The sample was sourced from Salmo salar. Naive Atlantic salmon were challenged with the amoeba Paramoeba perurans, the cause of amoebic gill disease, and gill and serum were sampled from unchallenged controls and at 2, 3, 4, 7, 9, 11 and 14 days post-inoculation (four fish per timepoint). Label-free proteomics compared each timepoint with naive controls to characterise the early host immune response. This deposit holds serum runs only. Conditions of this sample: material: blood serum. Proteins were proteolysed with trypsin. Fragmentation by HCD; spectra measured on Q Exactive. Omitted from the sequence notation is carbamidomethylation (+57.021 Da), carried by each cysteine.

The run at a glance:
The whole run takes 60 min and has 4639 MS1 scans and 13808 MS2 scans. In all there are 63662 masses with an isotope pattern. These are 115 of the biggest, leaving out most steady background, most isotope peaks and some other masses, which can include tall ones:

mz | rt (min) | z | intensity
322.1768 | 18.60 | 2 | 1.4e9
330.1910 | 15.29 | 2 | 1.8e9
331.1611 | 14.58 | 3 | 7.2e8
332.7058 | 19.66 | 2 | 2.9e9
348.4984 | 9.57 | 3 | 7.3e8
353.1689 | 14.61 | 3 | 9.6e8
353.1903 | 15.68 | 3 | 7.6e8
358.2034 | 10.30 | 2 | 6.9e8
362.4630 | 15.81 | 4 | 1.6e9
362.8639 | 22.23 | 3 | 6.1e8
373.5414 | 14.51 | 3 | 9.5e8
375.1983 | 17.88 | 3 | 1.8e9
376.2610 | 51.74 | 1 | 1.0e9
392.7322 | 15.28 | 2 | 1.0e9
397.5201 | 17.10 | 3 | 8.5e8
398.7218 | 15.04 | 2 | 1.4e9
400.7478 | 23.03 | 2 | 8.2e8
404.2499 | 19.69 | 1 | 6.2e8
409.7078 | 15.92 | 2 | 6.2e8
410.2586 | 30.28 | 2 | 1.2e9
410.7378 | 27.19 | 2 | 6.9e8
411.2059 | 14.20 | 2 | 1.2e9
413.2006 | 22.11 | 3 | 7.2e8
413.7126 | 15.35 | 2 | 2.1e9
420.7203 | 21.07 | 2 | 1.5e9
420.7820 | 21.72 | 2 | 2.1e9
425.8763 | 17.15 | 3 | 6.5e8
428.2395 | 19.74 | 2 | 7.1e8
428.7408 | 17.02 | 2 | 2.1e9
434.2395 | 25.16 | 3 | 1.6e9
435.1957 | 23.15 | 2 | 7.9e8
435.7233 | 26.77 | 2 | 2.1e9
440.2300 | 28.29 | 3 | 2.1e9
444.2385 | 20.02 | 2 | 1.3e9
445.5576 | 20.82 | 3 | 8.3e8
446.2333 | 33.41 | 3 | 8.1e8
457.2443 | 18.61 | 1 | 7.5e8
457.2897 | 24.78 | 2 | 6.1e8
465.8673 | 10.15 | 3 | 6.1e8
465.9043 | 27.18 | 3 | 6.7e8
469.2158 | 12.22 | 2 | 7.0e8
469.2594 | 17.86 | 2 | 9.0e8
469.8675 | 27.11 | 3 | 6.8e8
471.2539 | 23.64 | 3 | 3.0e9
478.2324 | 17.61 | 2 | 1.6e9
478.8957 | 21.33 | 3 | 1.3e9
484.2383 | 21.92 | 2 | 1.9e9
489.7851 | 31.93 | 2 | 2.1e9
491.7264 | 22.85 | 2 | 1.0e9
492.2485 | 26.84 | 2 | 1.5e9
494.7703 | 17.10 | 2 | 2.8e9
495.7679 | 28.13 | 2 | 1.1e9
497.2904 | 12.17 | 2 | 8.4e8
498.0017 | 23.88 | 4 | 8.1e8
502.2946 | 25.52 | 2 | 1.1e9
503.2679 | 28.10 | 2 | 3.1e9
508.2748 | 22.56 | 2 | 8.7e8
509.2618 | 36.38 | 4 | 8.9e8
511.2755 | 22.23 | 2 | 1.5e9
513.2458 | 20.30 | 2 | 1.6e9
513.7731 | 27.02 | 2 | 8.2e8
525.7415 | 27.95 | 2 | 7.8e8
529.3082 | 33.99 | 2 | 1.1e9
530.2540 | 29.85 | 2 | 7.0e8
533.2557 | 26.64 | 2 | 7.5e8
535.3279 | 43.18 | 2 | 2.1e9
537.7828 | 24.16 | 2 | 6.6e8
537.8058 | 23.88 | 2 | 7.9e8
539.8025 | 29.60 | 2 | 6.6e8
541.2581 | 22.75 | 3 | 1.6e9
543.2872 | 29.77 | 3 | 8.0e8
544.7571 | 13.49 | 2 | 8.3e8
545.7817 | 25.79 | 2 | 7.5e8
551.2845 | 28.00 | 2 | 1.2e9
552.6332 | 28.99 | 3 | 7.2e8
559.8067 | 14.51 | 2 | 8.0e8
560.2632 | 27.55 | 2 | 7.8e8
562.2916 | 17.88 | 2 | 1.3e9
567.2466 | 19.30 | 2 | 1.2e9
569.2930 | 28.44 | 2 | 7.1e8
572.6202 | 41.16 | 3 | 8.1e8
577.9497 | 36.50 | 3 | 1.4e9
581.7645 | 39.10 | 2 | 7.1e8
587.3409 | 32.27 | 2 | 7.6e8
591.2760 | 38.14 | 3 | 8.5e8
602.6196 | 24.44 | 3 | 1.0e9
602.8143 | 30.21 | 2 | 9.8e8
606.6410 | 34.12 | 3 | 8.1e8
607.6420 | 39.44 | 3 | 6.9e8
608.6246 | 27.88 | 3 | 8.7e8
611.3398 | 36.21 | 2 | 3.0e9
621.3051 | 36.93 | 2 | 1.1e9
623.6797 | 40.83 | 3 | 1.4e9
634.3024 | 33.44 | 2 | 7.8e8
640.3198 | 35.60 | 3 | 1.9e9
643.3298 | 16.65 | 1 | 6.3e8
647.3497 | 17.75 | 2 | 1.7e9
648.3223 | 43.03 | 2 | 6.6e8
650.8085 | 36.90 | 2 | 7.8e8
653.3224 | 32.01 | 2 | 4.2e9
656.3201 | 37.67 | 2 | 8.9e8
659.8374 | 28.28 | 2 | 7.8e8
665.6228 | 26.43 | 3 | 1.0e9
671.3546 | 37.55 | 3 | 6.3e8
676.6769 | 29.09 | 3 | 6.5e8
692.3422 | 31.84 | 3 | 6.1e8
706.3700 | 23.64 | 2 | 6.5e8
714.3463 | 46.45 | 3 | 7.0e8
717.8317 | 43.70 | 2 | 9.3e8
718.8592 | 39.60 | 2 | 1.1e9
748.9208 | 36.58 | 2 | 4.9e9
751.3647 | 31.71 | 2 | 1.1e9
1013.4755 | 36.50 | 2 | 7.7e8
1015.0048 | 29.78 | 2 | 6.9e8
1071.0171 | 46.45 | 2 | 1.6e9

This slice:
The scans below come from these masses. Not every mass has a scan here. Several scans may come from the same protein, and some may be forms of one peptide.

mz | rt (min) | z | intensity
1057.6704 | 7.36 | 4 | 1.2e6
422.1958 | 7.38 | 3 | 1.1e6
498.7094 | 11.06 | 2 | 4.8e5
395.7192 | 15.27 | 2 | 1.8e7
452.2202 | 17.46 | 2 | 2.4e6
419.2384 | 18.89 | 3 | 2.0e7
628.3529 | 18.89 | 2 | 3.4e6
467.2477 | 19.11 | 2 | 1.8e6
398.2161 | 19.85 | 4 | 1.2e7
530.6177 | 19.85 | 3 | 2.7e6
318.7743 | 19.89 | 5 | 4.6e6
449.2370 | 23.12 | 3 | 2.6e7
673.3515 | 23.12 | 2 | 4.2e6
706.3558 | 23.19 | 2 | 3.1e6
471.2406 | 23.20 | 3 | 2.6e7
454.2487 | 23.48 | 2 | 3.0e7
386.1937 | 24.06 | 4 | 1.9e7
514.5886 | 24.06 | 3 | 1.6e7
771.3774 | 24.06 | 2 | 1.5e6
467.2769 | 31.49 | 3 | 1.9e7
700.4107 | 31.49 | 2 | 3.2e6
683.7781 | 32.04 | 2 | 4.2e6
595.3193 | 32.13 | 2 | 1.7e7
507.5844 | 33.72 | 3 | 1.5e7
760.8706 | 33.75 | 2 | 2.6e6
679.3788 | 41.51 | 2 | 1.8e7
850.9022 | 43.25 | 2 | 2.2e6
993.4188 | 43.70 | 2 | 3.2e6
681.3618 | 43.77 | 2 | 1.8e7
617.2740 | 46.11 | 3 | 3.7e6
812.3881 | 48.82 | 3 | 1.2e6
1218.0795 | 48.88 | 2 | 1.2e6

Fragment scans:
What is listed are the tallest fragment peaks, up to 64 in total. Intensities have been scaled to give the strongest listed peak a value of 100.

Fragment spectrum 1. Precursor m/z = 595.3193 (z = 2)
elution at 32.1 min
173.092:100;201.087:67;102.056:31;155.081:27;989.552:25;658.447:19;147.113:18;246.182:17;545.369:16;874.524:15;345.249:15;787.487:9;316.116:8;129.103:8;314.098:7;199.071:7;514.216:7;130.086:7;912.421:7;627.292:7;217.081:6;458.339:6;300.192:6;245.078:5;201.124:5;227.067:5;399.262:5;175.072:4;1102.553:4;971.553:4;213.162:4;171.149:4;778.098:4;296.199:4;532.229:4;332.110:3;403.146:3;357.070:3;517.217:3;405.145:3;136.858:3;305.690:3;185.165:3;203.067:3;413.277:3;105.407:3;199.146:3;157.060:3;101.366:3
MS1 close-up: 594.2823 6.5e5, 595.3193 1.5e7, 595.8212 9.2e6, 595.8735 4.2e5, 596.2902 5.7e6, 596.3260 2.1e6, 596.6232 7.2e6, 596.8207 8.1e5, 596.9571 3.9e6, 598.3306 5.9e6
Potential peptides:
1) AEDSELSIVVK 99%
Peak annotations:
102.056: imm E
129.103: y1-18
130.086: y1-17
147.113: y1
171.149: int VV-28
173.092: a2
175.072: int DS-28
185.165: int IV-28
199.071: int SE-18
199.146: int VV
201.087: b2
201.124: int LS
203.067: int DS
213.162: int IV
217.081: int SE
227.067: int ED-18
245.078: int ED
246.182: y2
300.192: int SIV
314.098: int EDS-18
316.116: b3
332.110: int EDS
345.249: y3
399.262: int SIVV
403.146: b4
413.277: int LSIV
458.339: y4
545.369: y5
658.447: y6
787.487: y7
874.524: y8
971.553: y9-18
989.552: y9

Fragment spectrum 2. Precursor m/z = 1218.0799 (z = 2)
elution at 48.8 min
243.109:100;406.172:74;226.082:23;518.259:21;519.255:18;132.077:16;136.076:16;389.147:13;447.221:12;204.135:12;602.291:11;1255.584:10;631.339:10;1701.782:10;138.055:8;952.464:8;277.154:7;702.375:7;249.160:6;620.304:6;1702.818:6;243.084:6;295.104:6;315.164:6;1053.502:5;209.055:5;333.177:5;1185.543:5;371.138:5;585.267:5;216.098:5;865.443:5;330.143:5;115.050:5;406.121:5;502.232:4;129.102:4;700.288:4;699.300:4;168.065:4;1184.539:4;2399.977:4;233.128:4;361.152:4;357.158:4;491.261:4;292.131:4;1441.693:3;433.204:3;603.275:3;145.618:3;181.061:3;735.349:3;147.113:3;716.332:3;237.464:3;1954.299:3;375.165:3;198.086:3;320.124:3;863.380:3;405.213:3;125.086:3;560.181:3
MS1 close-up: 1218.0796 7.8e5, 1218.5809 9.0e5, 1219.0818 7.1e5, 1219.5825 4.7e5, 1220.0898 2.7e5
Potential peptides:
1) NQYLTNPYSVAMTSYALANEGK 99%
Peak annotations:
129.102: y1-18
136.076: imm Y
147.113: y1
198.086: int TN-18
204.135: y2
216.098: int TN
226.082: b2-17
243.109: b2
249.160: int YL-28
277.154: int YL
292.131: int QY
315.164: y3-18
333.177: y3
375.165: int NPY
389.147: b3-17
405.213: int QYL
406.172: b3
447.221: y4
491.261: a4
502.232: b4-17
518.259: y5
519.255: b4
602.291: b5-18
603.275: b5-17
620.304: b5
631.339: y6
702.375: y7
716.332: b6-18
865.443: y8
952.464: y9
1053.502: y10
1184.539: y11
1185.543: y11 13C
1255.584: y12
1441.693: y14
1701.782: y16

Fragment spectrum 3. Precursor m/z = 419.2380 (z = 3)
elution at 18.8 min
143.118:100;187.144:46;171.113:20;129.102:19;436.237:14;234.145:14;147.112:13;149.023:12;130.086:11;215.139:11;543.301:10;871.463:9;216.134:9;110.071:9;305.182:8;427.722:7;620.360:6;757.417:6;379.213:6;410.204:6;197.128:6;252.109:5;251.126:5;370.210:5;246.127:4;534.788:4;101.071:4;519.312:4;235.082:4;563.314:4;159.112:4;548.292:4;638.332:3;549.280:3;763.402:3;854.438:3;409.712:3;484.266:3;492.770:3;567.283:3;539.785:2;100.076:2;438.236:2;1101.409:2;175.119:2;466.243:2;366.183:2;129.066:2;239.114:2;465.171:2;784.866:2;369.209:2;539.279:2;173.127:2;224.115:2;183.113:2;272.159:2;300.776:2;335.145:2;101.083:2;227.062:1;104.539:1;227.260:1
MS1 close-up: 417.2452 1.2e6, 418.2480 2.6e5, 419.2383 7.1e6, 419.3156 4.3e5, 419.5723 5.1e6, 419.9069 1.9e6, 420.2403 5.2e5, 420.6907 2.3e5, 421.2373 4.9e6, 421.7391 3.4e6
Potential peptides:
1) AVTINHTTLASK 99%
Peak annotations:
110.071: imm H
129.102: y1-18
130.086: y1-17
143.118: a2
147.112: y1
171.113: b2
187.144: int TI-28
197.128: int TI-18
215.139: int TI
216.134: y2-18
224.115: int NH-28
234.145: y2
239.114: int HT
252.109: int NH
272.159: b3
305.182: y3
370.210: y7-18(2+)
379.213: y7(2+)
427.722: y8-17(2+)
436.237: y8(2+)
466.243: int TINH
484.266: y9-17(2+)
492.770: y9(2+)
519.312: y5
534.788: y10-17(2+)
543.301: y10(2+)
620.360: y6
757.417: y7
854.438: y8-17
871.463: y8

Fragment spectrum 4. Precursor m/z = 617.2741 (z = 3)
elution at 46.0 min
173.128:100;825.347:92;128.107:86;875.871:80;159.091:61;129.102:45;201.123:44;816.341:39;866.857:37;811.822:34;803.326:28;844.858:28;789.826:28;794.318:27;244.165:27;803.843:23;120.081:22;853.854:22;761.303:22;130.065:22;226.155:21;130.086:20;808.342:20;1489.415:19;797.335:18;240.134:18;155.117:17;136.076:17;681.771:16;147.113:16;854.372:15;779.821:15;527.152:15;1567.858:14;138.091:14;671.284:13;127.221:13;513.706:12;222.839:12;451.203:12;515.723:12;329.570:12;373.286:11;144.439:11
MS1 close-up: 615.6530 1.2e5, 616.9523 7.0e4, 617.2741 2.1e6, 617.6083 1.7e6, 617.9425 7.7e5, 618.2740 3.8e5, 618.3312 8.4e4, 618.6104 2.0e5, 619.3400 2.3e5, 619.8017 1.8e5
Potential peptides: unknown

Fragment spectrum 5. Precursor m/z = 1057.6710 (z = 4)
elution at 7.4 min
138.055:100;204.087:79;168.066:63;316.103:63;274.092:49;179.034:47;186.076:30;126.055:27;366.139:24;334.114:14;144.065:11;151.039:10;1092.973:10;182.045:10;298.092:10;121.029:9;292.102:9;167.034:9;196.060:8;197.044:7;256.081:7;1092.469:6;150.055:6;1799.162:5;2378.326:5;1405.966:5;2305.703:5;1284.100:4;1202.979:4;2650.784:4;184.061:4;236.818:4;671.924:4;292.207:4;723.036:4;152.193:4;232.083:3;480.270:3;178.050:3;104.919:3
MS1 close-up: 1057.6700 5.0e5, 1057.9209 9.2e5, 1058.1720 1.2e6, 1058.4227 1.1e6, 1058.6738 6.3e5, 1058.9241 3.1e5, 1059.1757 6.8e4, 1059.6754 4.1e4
Potential peptides: no peptide assigned

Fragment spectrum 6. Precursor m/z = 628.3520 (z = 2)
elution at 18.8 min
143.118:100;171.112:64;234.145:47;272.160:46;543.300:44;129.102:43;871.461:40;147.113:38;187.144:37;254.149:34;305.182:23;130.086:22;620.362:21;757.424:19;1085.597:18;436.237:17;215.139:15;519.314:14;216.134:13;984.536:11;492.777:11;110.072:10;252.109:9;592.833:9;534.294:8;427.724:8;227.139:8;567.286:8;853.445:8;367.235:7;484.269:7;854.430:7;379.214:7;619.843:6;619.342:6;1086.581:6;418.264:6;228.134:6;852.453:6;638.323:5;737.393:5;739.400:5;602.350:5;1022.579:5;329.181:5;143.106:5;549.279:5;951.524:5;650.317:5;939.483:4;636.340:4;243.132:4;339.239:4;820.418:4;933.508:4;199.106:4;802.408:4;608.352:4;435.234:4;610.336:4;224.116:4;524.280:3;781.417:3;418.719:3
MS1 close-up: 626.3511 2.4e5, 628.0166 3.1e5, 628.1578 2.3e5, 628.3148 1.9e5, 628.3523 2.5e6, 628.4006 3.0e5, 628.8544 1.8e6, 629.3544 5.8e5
The same neutral mass as scan 3, at another charge and at about the same time. Shared peaks include that scan's y5, y6, y7, y7(2+), y8, y8(2+), y9(2+) and y10(2+).
Potential peptides:
1) AVTINHTTLASK 99%
Peak annotations:
110.072: imm H
129.102: y1-18
130.086: y1-17
143.118: a2
147.113: y1
171.112: b2
187.144: int TI-28
215.139: int TI
216.134: y2-18
228.134: int IN
234.145: y2
252.109: int NH
254.149: b3-18
272.160: b3
305.182: y3
329.181: int TIN
367.235: b4-18
379.214: y7(2+)
418.264: y4
427.724: y8-17(2+)
436.237: y8(2+)
484.269: y9-17(2+)
492.777: y9(2+)
519.314: y5
534.294: y10-18(2+)
543.300: y10(2+)
592.833: y11(2+)
602.350: y6-18
608.352: a6
619.342: precursor-18(2+)
619.843: precursor-17(2+)
620.362: y6
636.340: b6
737.393: b7
757.424: y7
853.445: y8-18
854.430: y8-17
871.461: y8
933.508: b9-18
951.524: b9
984.536: y9
1085.597: y10

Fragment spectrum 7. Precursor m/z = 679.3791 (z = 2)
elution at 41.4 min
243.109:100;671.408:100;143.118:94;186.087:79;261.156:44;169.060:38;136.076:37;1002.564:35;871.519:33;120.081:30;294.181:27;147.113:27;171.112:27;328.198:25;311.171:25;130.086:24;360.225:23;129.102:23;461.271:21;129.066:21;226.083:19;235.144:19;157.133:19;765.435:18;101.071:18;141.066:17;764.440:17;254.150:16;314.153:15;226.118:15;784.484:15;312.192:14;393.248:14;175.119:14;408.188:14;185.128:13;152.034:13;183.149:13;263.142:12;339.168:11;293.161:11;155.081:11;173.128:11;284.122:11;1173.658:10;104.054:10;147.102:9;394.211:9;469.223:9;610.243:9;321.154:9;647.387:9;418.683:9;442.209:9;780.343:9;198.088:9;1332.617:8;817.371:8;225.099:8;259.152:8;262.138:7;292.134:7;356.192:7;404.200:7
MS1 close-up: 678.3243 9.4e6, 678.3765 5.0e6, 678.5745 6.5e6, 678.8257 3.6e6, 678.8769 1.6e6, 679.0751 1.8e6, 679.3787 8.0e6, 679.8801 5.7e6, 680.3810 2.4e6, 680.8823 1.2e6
Potential peptides:
1) GQGLMSLPLTVNK 99%
Peak annotations:
101.071: imm Q
104.054: imm M
129.102: y1-18
130.086: y1-17
143.118: int GL-28
147.113: y1
169.060: b2-17
171.112: int GL
186.087: b2
225.099: b3-18
226.083: b3-17
243.109: b3
261.156: y2
294.181: int PLT-18
312.192: int PLT
328.198: a4
339.168: b4-17
356.192: b4
360.225: y3
461.271: y4
469.223: b5-18
671.408: y6
784.484: y7
871.519: y8
1002.564: y9

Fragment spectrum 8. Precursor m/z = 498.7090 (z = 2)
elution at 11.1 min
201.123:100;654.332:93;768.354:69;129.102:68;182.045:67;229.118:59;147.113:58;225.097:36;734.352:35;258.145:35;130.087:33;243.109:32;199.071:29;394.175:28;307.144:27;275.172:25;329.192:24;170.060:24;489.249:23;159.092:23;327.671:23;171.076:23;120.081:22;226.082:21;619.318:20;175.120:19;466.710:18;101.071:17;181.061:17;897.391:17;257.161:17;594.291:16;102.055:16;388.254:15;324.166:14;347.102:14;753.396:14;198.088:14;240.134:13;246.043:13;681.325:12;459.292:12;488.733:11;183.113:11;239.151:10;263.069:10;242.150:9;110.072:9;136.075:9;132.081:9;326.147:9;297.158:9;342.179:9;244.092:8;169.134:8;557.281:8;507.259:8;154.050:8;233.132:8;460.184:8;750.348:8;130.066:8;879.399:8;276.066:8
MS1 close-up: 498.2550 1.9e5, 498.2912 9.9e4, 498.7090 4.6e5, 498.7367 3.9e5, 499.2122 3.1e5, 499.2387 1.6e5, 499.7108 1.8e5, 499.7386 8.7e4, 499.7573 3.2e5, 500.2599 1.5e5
Potential peptides:
1) DM(+15.99)DCAIQK 99%
Peak annotations:
101.071: imm Q
129.102: y1-18
130.087: y1-17
147.113: y1
199.071: b2-64
257.161: y2-18
258.145: y2-17
263.069: b2
275.172: y2
388.254: y3
459.292: y4
466.710: precursor-64(2+)
619.318: y5
734.352: y6
Likely interfering peptide: VESSSLSCK/2 at m/z 498.74, with b2 229.118, y2 307.144, y3 394.175, y4 507.259, y5 594.291, y6 681.325, y7 768.354, y8 897.391

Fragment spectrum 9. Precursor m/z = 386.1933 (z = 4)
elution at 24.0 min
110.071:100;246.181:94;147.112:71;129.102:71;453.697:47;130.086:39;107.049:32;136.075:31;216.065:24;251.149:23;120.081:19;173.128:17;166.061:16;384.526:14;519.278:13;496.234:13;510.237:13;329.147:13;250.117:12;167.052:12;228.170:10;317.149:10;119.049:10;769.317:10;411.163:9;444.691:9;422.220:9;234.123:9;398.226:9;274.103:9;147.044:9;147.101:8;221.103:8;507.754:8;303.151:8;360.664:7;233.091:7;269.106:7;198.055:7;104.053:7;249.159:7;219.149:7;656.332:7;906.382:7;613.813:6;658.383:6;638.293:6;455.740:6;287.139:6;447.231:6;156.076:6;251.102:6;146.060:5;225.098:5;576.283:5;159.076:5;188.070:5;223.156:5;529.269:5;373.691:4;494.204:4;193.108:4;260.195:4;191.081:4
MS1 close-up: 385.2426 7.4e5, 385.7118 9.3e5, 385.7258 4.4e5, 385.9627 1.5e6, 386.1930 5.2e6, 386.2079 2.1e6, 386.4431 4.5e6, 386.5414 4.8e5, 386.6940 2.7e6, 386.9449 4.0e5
Potential peptides:
1) NYIHMNIHSADVK 99%
Peak annotations:
104.053: imm M
110.071: imm H
129.102: y1-18
130.086: y1-17
136.075: imm Y
147.112: y1
159.076: int SA
223.156: int IH-28
225.098: int HS
228.170: y2-18
246.181: y2
250.117: a2
251.149: int IH
269.106: int HM
274.103: int SAD
384.526: y10(3+)
411.163: int HSAD
422.220: y11(3+)
496.234: int IHMN
507.754: y9(2+)
519.278: y5
576.283: y10(2+)
656.332: y6

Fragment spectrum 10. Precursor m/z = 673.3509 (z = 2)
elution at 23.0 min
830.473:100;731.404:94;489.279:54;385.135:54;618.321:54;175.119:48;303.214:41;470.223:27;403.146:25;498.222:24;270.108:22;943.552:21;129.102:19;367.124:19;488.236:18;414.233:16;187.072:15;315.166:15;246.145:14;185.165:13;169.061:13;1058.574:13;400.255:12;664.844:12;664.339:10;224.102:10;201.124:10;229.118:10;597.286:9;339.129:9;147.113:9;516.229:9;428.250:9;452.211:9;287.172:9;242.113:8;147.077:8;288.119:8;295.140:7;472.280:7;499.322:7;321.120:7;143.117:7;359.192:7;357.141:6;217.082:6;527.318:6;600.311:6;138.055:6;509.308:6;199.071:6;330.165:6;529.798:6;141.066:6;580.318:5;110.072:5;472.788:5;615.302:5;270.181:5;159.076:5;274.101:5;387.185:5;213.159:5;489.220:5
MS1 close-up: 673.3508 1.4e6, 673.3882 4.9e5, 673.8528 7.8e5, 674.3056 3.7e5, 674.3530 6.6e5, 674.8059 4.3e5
Potential peptides:
1) EGTDIVLEGEKR 99%
Peak annotations:
159.076: a2
169.061: b2-18
175.119: y1
185.165: int IV-28
187.072: b2
199.071: int TD-18
201.124: int DI-28
213.159: int IV
217.082: int TD
229.118: int DI
270.108: b3-18
274.101: int GTD
288.119: b3
303.214: y2
315.166: int GEK
330.165: int TDI
385.135: b4-18
387.185: int GTDI
403.146: b4
472.280: y8(2+)
488.236: a5
489.279: y4
498.222: b5-18
516.229: b5
529.798: y9(2+)
580.318: y10(2+)
597.286: b6-18
600.311: y5-18
615.302: b6
618.321: y5
664.339: precursor-18(2+)
664.844: precursor-17(2+)
731.404: y6
830.473: y7
943.552: y8
1058.574: y9

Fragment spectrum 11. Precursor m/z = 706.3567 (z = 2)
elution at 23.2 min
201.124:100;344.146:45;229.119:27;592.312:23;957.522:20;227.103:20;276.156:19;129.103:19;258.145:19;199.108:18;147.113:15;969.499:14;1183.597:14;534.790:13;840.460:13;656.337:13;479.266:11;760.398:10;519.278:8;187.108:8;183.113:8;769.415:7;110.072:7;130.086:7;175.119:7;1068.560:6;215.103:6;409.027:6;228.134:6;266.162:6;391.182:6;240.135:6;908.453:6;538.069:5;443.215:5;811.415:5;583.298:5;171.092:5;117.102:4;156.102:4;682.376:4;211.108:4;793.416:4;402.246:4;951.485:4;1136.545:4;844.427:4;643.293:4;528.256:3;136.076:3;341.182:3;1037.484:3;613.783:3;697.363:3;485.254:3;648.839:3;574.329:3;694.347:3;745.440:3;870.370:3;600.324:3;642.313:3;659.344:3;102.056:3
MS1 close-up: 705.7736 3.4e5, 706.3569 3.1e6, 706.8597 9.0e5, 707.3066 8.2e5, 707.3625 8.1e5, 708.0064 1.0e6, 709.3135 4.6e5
Potential peptides:
1) DIDVEALHKDEK 99%
Peak annotations:
102.056: imm E
110.072: imm H
129.103: y1-18
130.086: y1-17
147.113: y1
187.108: int DV-28
201.124: a2
211.108: b2-18
215.103: int DV
229.119: b2
258.145: y2-18
266.162: int HK
276.156: y2
344.146: b3
391.182: y3
443.215: b4
485.254: y8(2+)
519.278: y4
534.790: y9(2+)
583.298: y10-18(2+)
643.293: b6
648.839: y11(2+)
656.337: y5
769.415: y6
840.460: y7
951.485: y8-18
969.499: y8
1183.597: y10

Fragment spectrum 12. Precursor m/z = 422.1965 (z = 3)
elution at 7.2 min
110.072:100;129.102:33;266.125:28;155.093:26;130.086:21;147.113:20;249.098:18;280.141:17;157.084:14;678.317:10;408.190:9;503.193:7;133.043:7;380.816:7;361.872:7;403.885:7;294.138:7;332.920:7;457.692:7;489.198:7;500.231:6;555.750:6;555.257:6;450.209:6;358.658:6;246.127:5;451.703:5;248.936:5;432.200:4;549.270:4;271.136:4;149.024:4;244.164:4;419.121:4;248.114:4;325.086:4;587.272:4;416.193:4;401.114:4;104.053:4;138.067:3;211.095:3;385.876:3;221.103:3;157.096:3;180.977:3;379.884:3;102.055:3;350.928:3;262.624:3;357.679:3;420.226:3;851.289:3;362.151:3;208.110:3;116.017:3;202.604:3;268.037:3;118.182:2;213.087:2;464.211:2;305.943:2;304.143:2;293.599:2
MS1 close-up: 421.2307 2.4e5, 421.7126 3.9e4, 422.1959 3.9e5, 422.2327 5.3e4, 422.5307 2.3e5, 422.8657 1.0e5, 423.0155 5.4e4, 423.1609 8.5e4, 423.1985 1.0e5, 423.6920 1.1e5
Potential peptides:
1) HQPSHEECIK 99%
Peak annotations:
102.055: imm E
110.072: imm H
129.102: y1-18
130.086: y1-17
133.043: imm C(cam)
147.113: y1
248.114: b2-18
249.098: b2-17
266.125: b2
294.138: b5(2+)
358.658: b6(2+)
401.114: int EEC-18
408.190: y6(2+)
416.193: precursor-18(3+)
419.121: int EEC
420.226: y3
432.200: b4-18
450.209: b4
451.703: y7(2+)
500.231: y8(2+)
503.193: b8(2+)
549.270: y4
555.257: y9-18(2+)
555.750: y9-17(2+)
587.272: b5
678.317: y5

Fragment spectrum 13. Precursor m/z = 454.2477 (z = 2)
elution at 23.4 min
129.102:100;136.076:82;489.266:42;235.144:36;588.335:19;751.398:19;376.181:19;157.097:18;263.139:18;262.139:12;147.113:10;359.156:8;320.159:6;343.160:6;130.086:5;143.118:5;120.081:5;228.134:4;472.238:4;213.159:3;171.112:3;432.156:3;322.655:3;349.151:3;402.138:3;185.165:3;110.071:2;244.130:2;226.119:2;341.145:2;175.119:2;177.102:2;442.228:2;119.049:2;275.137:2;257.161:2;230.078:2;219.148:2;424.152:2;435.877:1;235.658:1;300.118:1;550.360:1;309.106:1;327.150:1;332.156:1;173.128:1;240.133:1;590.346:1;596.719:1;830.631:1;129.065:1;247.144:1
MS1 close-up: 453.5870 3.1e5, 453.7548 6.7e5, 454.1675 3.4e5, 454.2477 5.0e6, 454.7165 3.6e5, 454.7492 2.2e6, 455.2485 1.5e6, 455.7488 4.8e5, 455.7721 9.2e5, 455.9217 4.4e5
Potential peptides:
1) GVYVLNDK 99%
Peak annotations:
129.102: a2
130.086: y1-17
136.076: imm Y
147.113: y1
157.097: b2
185.165: int VL-28
213.159: int VL
228.134: int LN
230.078: int ND
235.144: int VY-28
244.130: y2-18
262.139: y2
263.139: int VY
320.159: b3
343.160: int LND
359.156: y3-17
376.181: y3
442.228: int VLND
472.238: y4-17
489.266: y4
588.335: y5
751.398: y6

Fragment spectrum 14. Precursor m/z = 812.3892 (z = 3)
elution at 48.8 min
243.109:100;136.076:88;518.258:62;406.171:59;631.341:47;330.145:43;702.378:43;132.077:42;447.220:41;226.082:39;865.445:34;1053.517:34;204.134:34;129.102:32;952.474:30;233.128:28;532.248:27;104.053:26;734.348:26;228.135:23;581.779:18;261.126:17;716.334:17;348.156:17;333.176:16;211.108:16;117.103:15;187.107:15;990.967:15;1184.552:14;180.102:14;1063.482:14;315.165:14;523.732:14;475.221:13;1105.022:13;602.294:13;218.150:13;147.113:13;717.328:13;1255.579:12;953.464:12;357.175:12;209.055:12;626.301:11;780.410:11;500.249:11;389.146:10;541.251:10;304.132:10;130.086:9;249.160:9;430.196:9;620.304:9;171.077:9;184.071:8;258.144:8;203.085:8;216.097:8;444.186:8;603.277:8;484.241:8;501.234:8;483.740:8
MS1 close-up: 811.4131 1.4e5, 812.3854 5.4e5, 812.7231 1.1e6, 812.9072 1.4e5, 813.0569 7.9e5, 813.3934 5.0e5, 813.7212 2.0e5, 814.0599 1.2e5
The same neutral mass as scan 2, at another charge and at about the same time. The peaks in common include that scan's y4, y5, y6, y7, y8, y9, y10 and y11.
Potential peptides:
1) NQYLTNPYSVAMTSYALANEGK 99%
Peak annotations:
104.053: imm M
129.102: y1-18
130.086: y1-17
136.076: imm Y
147.113: y1
187.107: y2-17
203.085: int AM
204.134: y2
216.097: int TN
226.082: b2-17
233.128: int PY-28
243.109: b2
258.144: int SVA
261.126: int PY
304.132: int AMT
315.165: y3-18
330.145: int PYS-18
333.176: y3
348.156: int PYS
389.146: b3-17
406.171: b3
430.196: y4-17
447.220: y4
500.249: y5-18
501.234: y5-17
518.258: y5
602.294: b5-18
603.277: b5-17
620.304: b5
631.341: y6
702.378: y7
716.334: b6-18
734.348: b6
865.445: y8
952.474: y9
1053.517: y10
1063.482: b9-18
1184.552: y11

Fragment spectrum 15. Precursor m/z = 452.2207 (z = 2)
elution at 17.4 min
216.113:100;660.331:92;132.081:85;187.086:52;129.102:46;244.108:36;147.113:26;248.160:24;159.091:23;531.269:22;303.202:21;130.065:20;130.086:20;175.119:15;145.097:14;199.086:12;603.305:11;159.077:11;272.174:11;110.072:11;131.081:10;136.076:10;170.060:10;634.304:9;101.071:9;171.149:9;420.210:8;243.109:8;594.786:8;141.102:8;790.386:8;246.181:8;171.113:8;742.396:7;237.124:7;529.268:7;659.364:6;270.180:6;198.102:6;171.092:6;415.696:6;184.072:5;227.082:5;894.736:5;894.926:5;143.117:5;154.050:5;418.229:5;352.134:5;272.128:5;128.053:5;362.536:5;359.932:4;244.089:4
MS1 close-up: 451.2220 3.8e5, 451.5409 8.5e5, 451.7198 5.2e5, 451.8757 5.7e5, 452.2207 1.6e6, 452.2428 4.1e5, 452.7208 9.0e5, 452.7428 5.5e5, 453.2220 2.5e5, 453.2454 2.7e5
Potential peptides:
1) GWGGQDGVK 99%
Peak annotations:
101.071: imm Q
129.102: y1-18
130.086: y1-17
147.113: y1
159.091: imm W
216.113: a2
243.109: int GGQ
244.108: b2
246.181: y2
303.202: y3
418.229: y4
603.305: y6
660.331: y7

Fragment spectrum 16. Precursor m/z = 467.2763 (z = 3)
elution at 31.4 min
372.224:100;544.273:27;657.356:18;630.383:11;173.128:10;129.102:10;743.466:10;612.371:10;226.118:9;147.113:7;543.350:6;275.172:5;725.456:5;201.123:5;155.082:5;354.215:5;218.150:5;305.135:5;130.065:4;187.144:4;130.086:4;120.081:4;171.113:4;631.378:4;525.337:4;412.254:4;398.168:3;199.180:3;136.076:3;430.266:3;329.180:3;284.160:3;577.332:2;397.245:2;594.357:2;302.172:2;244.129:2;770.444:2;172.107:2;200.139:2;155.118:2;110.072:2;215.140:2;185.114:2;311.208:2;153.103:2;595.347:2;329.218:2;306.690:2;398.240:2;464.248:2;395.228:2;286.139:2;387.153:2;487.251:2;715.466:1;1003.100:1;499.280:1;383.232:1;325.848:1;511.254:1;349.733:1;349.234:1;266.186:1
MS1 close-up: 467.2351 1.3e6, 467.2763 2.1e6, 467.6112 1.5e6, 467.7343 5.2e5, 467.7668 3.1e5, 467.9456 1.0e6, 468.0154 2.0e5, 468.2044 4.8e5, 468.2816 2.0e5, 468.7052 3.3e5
Potential peptides:
1) KTVTLSIIGDPGAK 99%
Peak annotations:
129.102: y1-18
130.086: y1-17
147.113: y1
155.082: int PG
171.113: int IG
187.144: int TL-28
200.139: y2-18
201.123: y2-17
215.140: int TL
218.150: y2
226.118: int PGA
244.129: y5(2+)
275.172: y3
284.160: int TVT-18
286.139: int IGD
302.172: int TVT
306.690: b6-18(2+)
311.208: b3-18
329.180: y7(2+)
329.218: b3
354.215: y4-18
372.224: y4
412.254: b4-18
430.266: b4
487.251: y5
525.337: b5-18
543.350: b5
544.273: y6
577.332: y12-17(2+)
612.371: b6-18
630.383: b6
657.356: y7
725.456: b7-18
743.466: b7
770.444: y8

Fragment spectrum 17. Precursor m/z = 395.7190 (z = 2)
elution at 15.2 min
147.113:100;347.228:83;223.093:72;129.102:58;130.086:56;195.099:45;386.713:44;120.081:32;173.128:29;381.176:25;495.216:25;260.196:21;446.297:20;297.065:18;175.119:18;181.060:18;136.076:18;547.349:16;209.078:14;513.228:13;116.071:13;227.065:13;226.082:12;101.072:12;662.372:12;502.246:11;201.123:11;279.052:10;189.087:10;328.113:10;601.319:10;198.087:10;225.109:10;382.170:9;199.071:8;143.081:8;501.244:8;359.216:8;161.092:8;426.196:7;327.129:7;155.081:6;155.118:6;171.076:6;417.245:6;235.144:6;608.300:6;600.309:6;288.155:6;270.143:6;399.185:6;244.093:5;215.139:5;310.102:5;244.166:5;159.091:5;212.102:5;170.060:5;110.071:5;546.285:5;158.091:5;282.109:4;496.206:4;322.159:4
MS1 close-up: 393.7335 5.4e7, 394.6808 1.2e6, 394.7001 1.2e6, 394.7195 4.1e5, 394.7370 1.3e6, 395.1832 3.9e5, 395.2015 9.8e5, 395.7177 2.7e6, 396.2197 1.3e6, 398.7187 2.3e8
Potential peptides:
1) QDTVSLK 99%
Peak annotations:
101.072: a1
129.102: y1-18
130.086: y1-17
147.113: y1
173.128: int TV-28
201.123: int TV
215.139: y4-17(2+)
226.082: b2-18
227.065: b2-17
244.093: b2
260.196: y2
270.143: int TVS-18
288.155: int TVS
327.129: b3-18
328.113: b3-17
347.228: y3
386.713: precursor-18(2+)
426.196: b4-18
446.297: y4
513.228: b5-18
547.349: y5
662.372: y6

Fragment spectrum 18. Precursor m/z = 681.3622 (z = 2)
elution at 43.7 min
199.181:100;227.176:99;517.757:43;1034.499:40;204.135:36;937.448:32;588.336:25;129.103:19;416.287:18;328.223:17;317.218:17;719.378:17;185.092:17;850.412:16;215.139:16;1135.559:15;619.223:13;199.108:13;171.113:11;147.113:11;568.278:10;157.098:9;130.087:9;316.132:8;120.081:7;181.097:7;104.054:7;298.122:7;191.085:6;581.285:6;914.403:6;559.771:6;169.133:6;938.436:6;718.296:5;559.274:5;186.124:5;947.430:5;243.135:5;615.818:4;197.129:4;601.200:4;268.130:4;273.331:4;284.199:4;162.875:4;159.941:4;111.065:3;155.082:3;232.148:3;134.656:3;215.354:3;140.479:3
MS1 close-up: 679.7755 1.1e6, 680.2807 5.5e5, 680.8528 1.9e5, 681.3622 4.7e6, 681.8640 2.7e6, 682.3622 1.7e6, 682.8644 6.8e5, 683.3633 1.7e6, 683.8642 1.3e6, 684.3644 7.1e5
Potential peptides:
1) ILTPSMMGDVLGK 99%
Peak annotations:
104.054: imm M
129.103: y1-18
130.087: y1-17
147.113: y1
157.098: int PS-28
171.113: int LG
181.097: int TP-18
185.092: int PS
186.124: y2-18
197.129: int LT-18
199.108: int TP
199.181: a2
204.135: y2
215.139: int LT
227.176: b2
298.122: int PSM-18
316.132: int PSM
317.218: y3
328.223: b3
416.287: y4
517.757: y10(2+)
559.274: y11-18(2+)
559.771: y11-17(2+)
568.278: y11(2+)
588.336: y6
615.818: y12-18(2+)
619.223: int PSMMGD
719.378: y7
850.412: y8
937.448: y9
1034.499: y10
1135.559: y11

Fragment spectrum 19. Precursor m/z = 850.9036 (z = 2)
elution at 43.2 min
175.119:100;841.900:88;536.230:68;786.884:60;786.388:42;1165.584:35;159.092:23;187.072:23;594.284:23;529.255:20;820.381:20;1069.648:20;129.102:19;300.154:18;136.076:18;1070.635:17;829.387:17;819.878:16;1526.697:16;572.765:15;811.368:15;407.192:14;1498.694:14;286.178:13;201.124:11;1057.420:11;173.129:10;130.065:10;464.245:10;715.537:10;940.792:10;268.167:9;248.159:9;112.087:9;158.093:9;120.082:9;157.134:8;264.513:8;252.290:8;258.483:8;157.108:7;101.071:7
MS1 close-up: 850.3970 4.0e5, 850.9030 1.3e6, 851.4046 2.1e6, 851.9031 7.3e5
Potential peptides: unknown

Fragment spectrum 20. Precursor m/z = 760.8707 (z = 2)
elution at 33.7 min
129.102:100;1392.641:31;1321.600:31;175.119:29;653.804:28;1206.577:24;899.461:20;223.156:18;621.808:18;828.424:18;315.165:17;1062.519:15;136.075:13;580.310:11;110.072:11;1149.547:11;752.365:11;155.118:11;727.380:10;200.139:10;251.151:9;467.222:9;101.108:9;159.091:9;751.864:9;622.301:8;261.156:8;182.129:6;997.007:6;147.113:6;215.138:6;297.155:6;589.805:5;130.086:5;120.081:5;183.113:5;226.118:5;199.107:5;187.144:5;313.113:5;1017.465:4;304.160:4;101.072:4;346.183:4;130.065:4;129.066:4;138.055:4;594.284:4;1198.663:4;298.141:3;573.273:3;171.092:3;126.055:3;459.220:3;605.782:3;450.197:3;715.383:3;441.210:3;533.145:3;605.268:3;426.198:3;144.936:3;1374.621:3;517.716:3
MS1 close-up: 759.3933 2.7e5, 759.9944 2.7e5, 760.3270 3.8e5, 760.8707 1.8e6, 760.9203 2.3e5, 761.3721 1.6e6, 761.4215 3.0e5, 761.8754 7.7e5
Potential peptides:
1) KADGSYATFLYER 99%
Peak annotations:
101.108: a1
120.081: imm F
136.075: imm Y
175.119: y1
182.129: b2-18
183.113: b2-17
200.139: b2
297.155: b3-18
298.141: b3-17
304.160: y2
315.165: b3
441.210: b5-18
450.197: y3-17
459.220: b5
467.222: y3
580.310: y4
727.380: y5
751.864: precursor-18(2+)
752.365: precursor-17(2+)
828.424: y6
899.461: y7
1062.519: y8
1149.547: y9
1206.577: y10
1321.600: y11
1374.621: y12-18
1392.641: y12

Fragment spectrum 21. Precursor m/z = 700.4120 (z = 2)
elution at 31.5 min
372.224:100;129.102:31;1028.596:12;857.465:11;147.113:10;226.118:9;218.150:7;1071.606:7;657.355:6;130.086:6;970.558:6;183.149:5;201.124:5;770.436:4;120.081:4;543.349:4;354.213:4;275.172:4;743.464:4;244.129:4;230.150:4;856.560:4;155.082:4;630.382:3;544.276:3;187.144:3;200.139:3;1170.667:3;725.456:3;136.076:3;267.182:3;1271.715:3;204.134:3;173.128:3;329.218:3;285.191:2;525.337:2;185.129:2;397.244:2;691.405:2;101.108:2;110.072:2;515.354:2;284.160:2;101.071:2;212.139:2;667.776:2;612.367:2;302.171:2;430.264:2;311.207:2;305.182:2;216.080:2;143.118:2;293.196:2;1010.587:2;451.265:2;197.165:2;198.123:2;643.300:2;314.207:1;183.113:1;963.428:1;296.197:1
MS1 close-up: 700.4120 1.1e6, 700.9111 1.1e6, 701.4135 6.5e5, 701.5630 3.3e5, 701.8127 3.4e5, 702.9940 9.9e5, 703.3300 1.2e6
The same neutral mass as scan 16, in a different charge state and at about the same time. Recurring here: that scan's b7, y1, y2, y3, y4, y6, y7 and y8.
Potential peptides:
1) KTVTLSIIGDPGAK 99%
Peak annotations:
101.108: a1
129.102: y1-18
130.086: y1-17
147.113: y1
155.082: int PG
200.139: y2-18
201.124: y2-17
212.139: b2-18
218.150: y2
226.118: int PGA
230.150: b2
275.172: y3
284.160: int TVT-18
296.197: int VTL-18
302.171: int TVT
311.207: b3-18
314.207: int VTL
329.218: b3
354.213: y4-18
372.224: y4
430.264: b4
515.354: a5
525.337: b5-18
543.349: b5
544.276: y6
612.367: b6-18
630.382: b6
657.355: y7
691.405: precursor-18(2+)
725.456: b7-18
743.464: b7
770.436: y8
856.560: b8
857.465: y9
970.558: y10
1010.587: b10-18
1028.596: b10
1071.606: y11
1170.667: y12
1271.715: y13

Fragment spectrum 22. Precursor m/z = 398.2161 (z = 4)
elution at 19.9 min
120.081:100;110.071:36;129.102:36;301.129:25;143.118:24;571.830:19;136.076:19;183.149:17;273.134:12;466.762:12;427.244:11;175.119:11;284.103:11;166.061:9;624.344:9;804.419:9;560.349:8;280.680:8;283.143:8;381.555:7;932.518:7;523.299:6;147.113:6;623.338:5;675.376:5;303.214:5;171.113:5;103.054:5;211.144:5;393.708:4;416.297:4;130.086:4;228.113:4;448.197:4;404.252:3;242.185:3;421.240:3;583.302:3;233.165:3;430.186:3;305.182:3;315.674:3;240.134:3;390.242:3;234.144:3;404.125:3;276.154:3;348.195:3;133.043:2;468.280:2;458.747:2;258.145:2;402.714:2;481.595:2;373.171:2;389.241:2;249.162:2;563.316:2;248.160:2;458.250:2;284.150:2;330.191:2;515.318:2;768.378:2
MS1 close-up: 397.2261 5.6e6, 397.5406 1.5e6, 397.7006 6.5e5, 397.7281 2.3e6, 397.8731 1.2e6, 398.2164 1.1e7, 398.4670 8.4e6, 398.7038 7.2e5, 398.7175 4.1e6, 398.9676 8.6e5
Potential peptides:
1) FYHPLKEDGSLKR 99%
Peak annotations:
110.071: imm H
120.081: imm F
136.076: imm Y
175.119: y1
183.149: int PL-28
211.144: int PL
240.134: int KE-18
242.185: int LK
258.145: int KE
273.134: int YH-28
280.680: y5(2+)
283.143: a2
301.129: int YH
303.214: y2
373.171: int KED
381.555: y10(3+)
393.708: precursor-18(4+)
402.714: y7(2+)
416.297: y3
427.244: y11(3+)
430.186: b3-18
448.197: b3
458.250: y8-17(2+)
466.762: y8(2+)
468.280: int PLKE
481.595: y12(3+)
523.299: y9(2+)
560.349: y5
563.316: y10-17(2+)
571.830: y10(2+)
675.376: y6
804.419: y7
932.518: y8

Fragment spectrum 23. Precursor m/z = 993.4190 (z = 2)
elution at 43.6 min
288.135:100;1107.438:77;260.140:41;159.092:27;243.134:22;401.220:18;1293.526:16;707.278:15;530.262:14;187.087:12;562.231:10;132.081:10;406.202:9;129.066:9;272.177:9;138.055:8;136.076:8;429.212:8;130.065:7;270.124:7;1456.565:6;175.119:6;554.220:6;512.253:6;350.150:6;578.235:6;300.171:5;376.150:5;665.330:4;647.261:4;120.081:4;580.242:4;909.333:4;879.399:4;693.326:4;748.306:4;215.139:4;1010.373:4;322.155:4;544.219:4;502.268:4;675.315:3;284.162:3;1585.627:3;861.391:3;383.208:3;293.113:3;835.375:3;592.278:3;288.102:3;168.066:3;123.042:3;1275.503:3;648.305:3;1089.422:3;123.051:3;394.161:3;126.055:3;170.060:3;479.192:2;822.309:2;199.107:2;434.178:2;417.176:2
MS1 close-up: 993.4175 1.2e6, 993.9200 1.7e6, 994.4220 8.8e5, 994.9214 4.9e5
Potential peptides:
1) TWIEYWPTSDECNER 99%
Peak annotations:
136.076: imm Y
159.092: imm W
175.119: y1
199.107: int PT
215.139: int IE-28
243.134: int IE
260.140: a2
270.124: b2-18
272.177: int WI-28
288.135: b2
293.113: int EY
300.171: int WI
322.155: int YW-28
350.150: int YW
383.208: b3-18
401.220: b3
429.212: int WIE
479.192: int EYW
502.268: a4
512.253: b4-18
530.262: b4
554.220: y9(2+)
578.235: y4
592.278: int WIEY
647.261: y10(2+)
665.330: a5
675.315: b5-18
693.326: b5
707.278: y5
822.309: y6
861.391: b6-18
879.399: b6
909.333: y7
1010.373: y8
1089.422: y9-18
1107.438: y9
1275.503: y10-18
1293.526: y10
1456.565: y11
1585.627: y12

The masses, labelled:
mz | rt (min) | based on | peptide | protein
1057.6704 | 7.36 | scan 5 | unknown | -
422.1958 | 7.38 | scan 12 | HQPSHEECIK | Vitronectin (A0A1S3NSE7)
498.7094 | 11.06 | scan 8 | DM(+15.99)DCAIQK | LOW QUALITY PROTEIN: complement C3 (A0A1S3PMF1)
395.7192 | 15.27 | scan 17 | QDTVSLK | LOW QUALITY PROTEIN: complement C3 (A0A1S3PMF1)
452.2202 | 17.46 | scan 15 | GWGGQDGVK | LOW QUALITY PROTEIN: complement C3 (A0A1S3PMF1)
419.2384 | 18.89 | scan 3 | AVTINHTTLASK | LOW QUALITY PROTEIN: complement C3 (A0A1S3PMF1)
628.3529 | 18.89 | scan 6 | AVTINHTTLASK | LOW QUALITY PROTEIN: complement C3 (A0A1S3PMF1)
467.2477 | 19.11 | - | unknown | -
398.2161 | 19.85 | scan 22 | FYHPLKEDGSLKR | LOW QUALITY PROTEIN: complement C3 (A0A1S3PMF1)
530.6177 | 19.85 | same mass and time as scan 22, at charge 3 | FYHPLKEDGSLKR | LOW QUALITY PROTEIN: complement C3 (A0A1S3PMF1)
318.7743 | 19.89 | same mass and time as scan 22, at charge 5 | FYHPLKEDGSLKR | LOW QUALITY PROTEIN: complement C3 (A0A1S3PMF1)
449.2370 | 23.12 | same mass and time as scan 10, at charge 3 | EGTDIVLEGEKR | LOW QUALITY PROTEIN: complement C3 (A0A1S3PMF1)
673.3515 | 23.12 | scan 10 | EGTDIVLEGEKR | LOW QUALITY PROTEIN: complement C3 (A0A1S3PMF1)
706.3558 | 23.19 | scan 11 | DIDVEALHKDEK | LOW QUALITY PROTEIN: complement C3 (A0A1S3PMF1)
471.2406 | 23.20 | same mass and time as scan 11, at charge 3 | DIDVEALHKDEK | LOW QUALITY PROTEIN: complement C3 (A0A1S3PMF1)
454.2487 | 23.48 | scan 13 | GVYVLNDK | LOW QUALITY PROTEIN: complement C3 (A0A1S3PMF1)
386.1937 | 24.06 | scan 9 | NYIHMNIHSADVK | LOW QUALITY PROTEIN: complement C3 (A0A1S3PMF1)
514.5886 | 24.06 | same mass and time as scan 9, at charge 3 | NYIHMNIHSADVK | LOW QUALITY PROTEIN: complement C3 (A0A1S3PMF1)
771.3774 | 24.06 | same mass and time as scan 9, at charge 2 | NYIHMNIHSADVK | LOW QUALITY PROTEIN: complement C3 (A0A1S3PMF1)
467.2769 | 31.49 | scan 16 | KTVTLSIIGDPGAK | LOW QUALITY PROTEIN: complement C3 (A0A1S3PMF1)
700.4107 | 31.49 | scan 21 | KTVTLSIIGDPGAK | LOW QUALITY PROTEIN: complement C3 (A0A1S3PMF1)
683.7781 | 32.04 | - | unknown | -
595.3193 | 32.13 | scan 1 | AEDSELSIVVK | LOW QUALITY PROTEIN: complement C3 (A0A1S3PMF1)
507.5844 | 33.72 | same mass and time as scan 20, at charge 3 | KADGSYATFLYER | LOW QUALITY PROTEIN: complement C3 (A0A1S3PMF1)
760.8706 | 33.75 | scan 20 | KADGSYATFLYER | LOW QUALITY PROTEIN: complement C3 (A0A1S3PMF1)
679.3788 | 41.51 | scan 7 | GQGLMSLPLTVNK | LOW QUALITY PROTEIN: complement C3 (A0A1S3PMF1)
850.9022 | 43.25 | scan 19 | unknown | -
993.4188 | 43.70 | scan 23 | TWIEYWPTSDECNER | LOW QUALITY PROTEIN: complement C3 (A0A1S3PMF1)
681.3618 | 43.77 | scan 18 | ILTPSMMGDVLGK | LOW QUALITY PROTEIN: complement C3 (A0A1S3PMF1)
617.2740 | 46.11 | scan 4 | unknown | -
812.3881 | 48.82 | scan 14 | NQYLTNPYSVAMTSYALANEGK | LOW QUALITY PROTEIN: complement C3 (A0A1S3PMF1)
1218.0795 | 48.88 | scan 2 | NQYLTNPYSVAMTSYALANEGK | LOW QUALITY PROTEIN: complement C3 (A0A1S3PMF1)

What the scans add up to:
- Scans 1, 2, 3, 6, 7, 8, 9, 10, 11, 13, 14, 15, 16, 17, 18, 20, 21, 22 and 23: 16 peptides of LOW QUALITY PROTEIN: complement C3 (LOC106586139, A0A1S3PMF1). These scans cover residues 382-393, 412-422, 451-463, 508-520, 571-584, 593-600, 663-674, 773-780, 906-914, 1047-1059, 1110-1122, 1164-1185, 1358-1364, 1478-1490, 1556-1567 and 1611-1625 of its 1649 residues.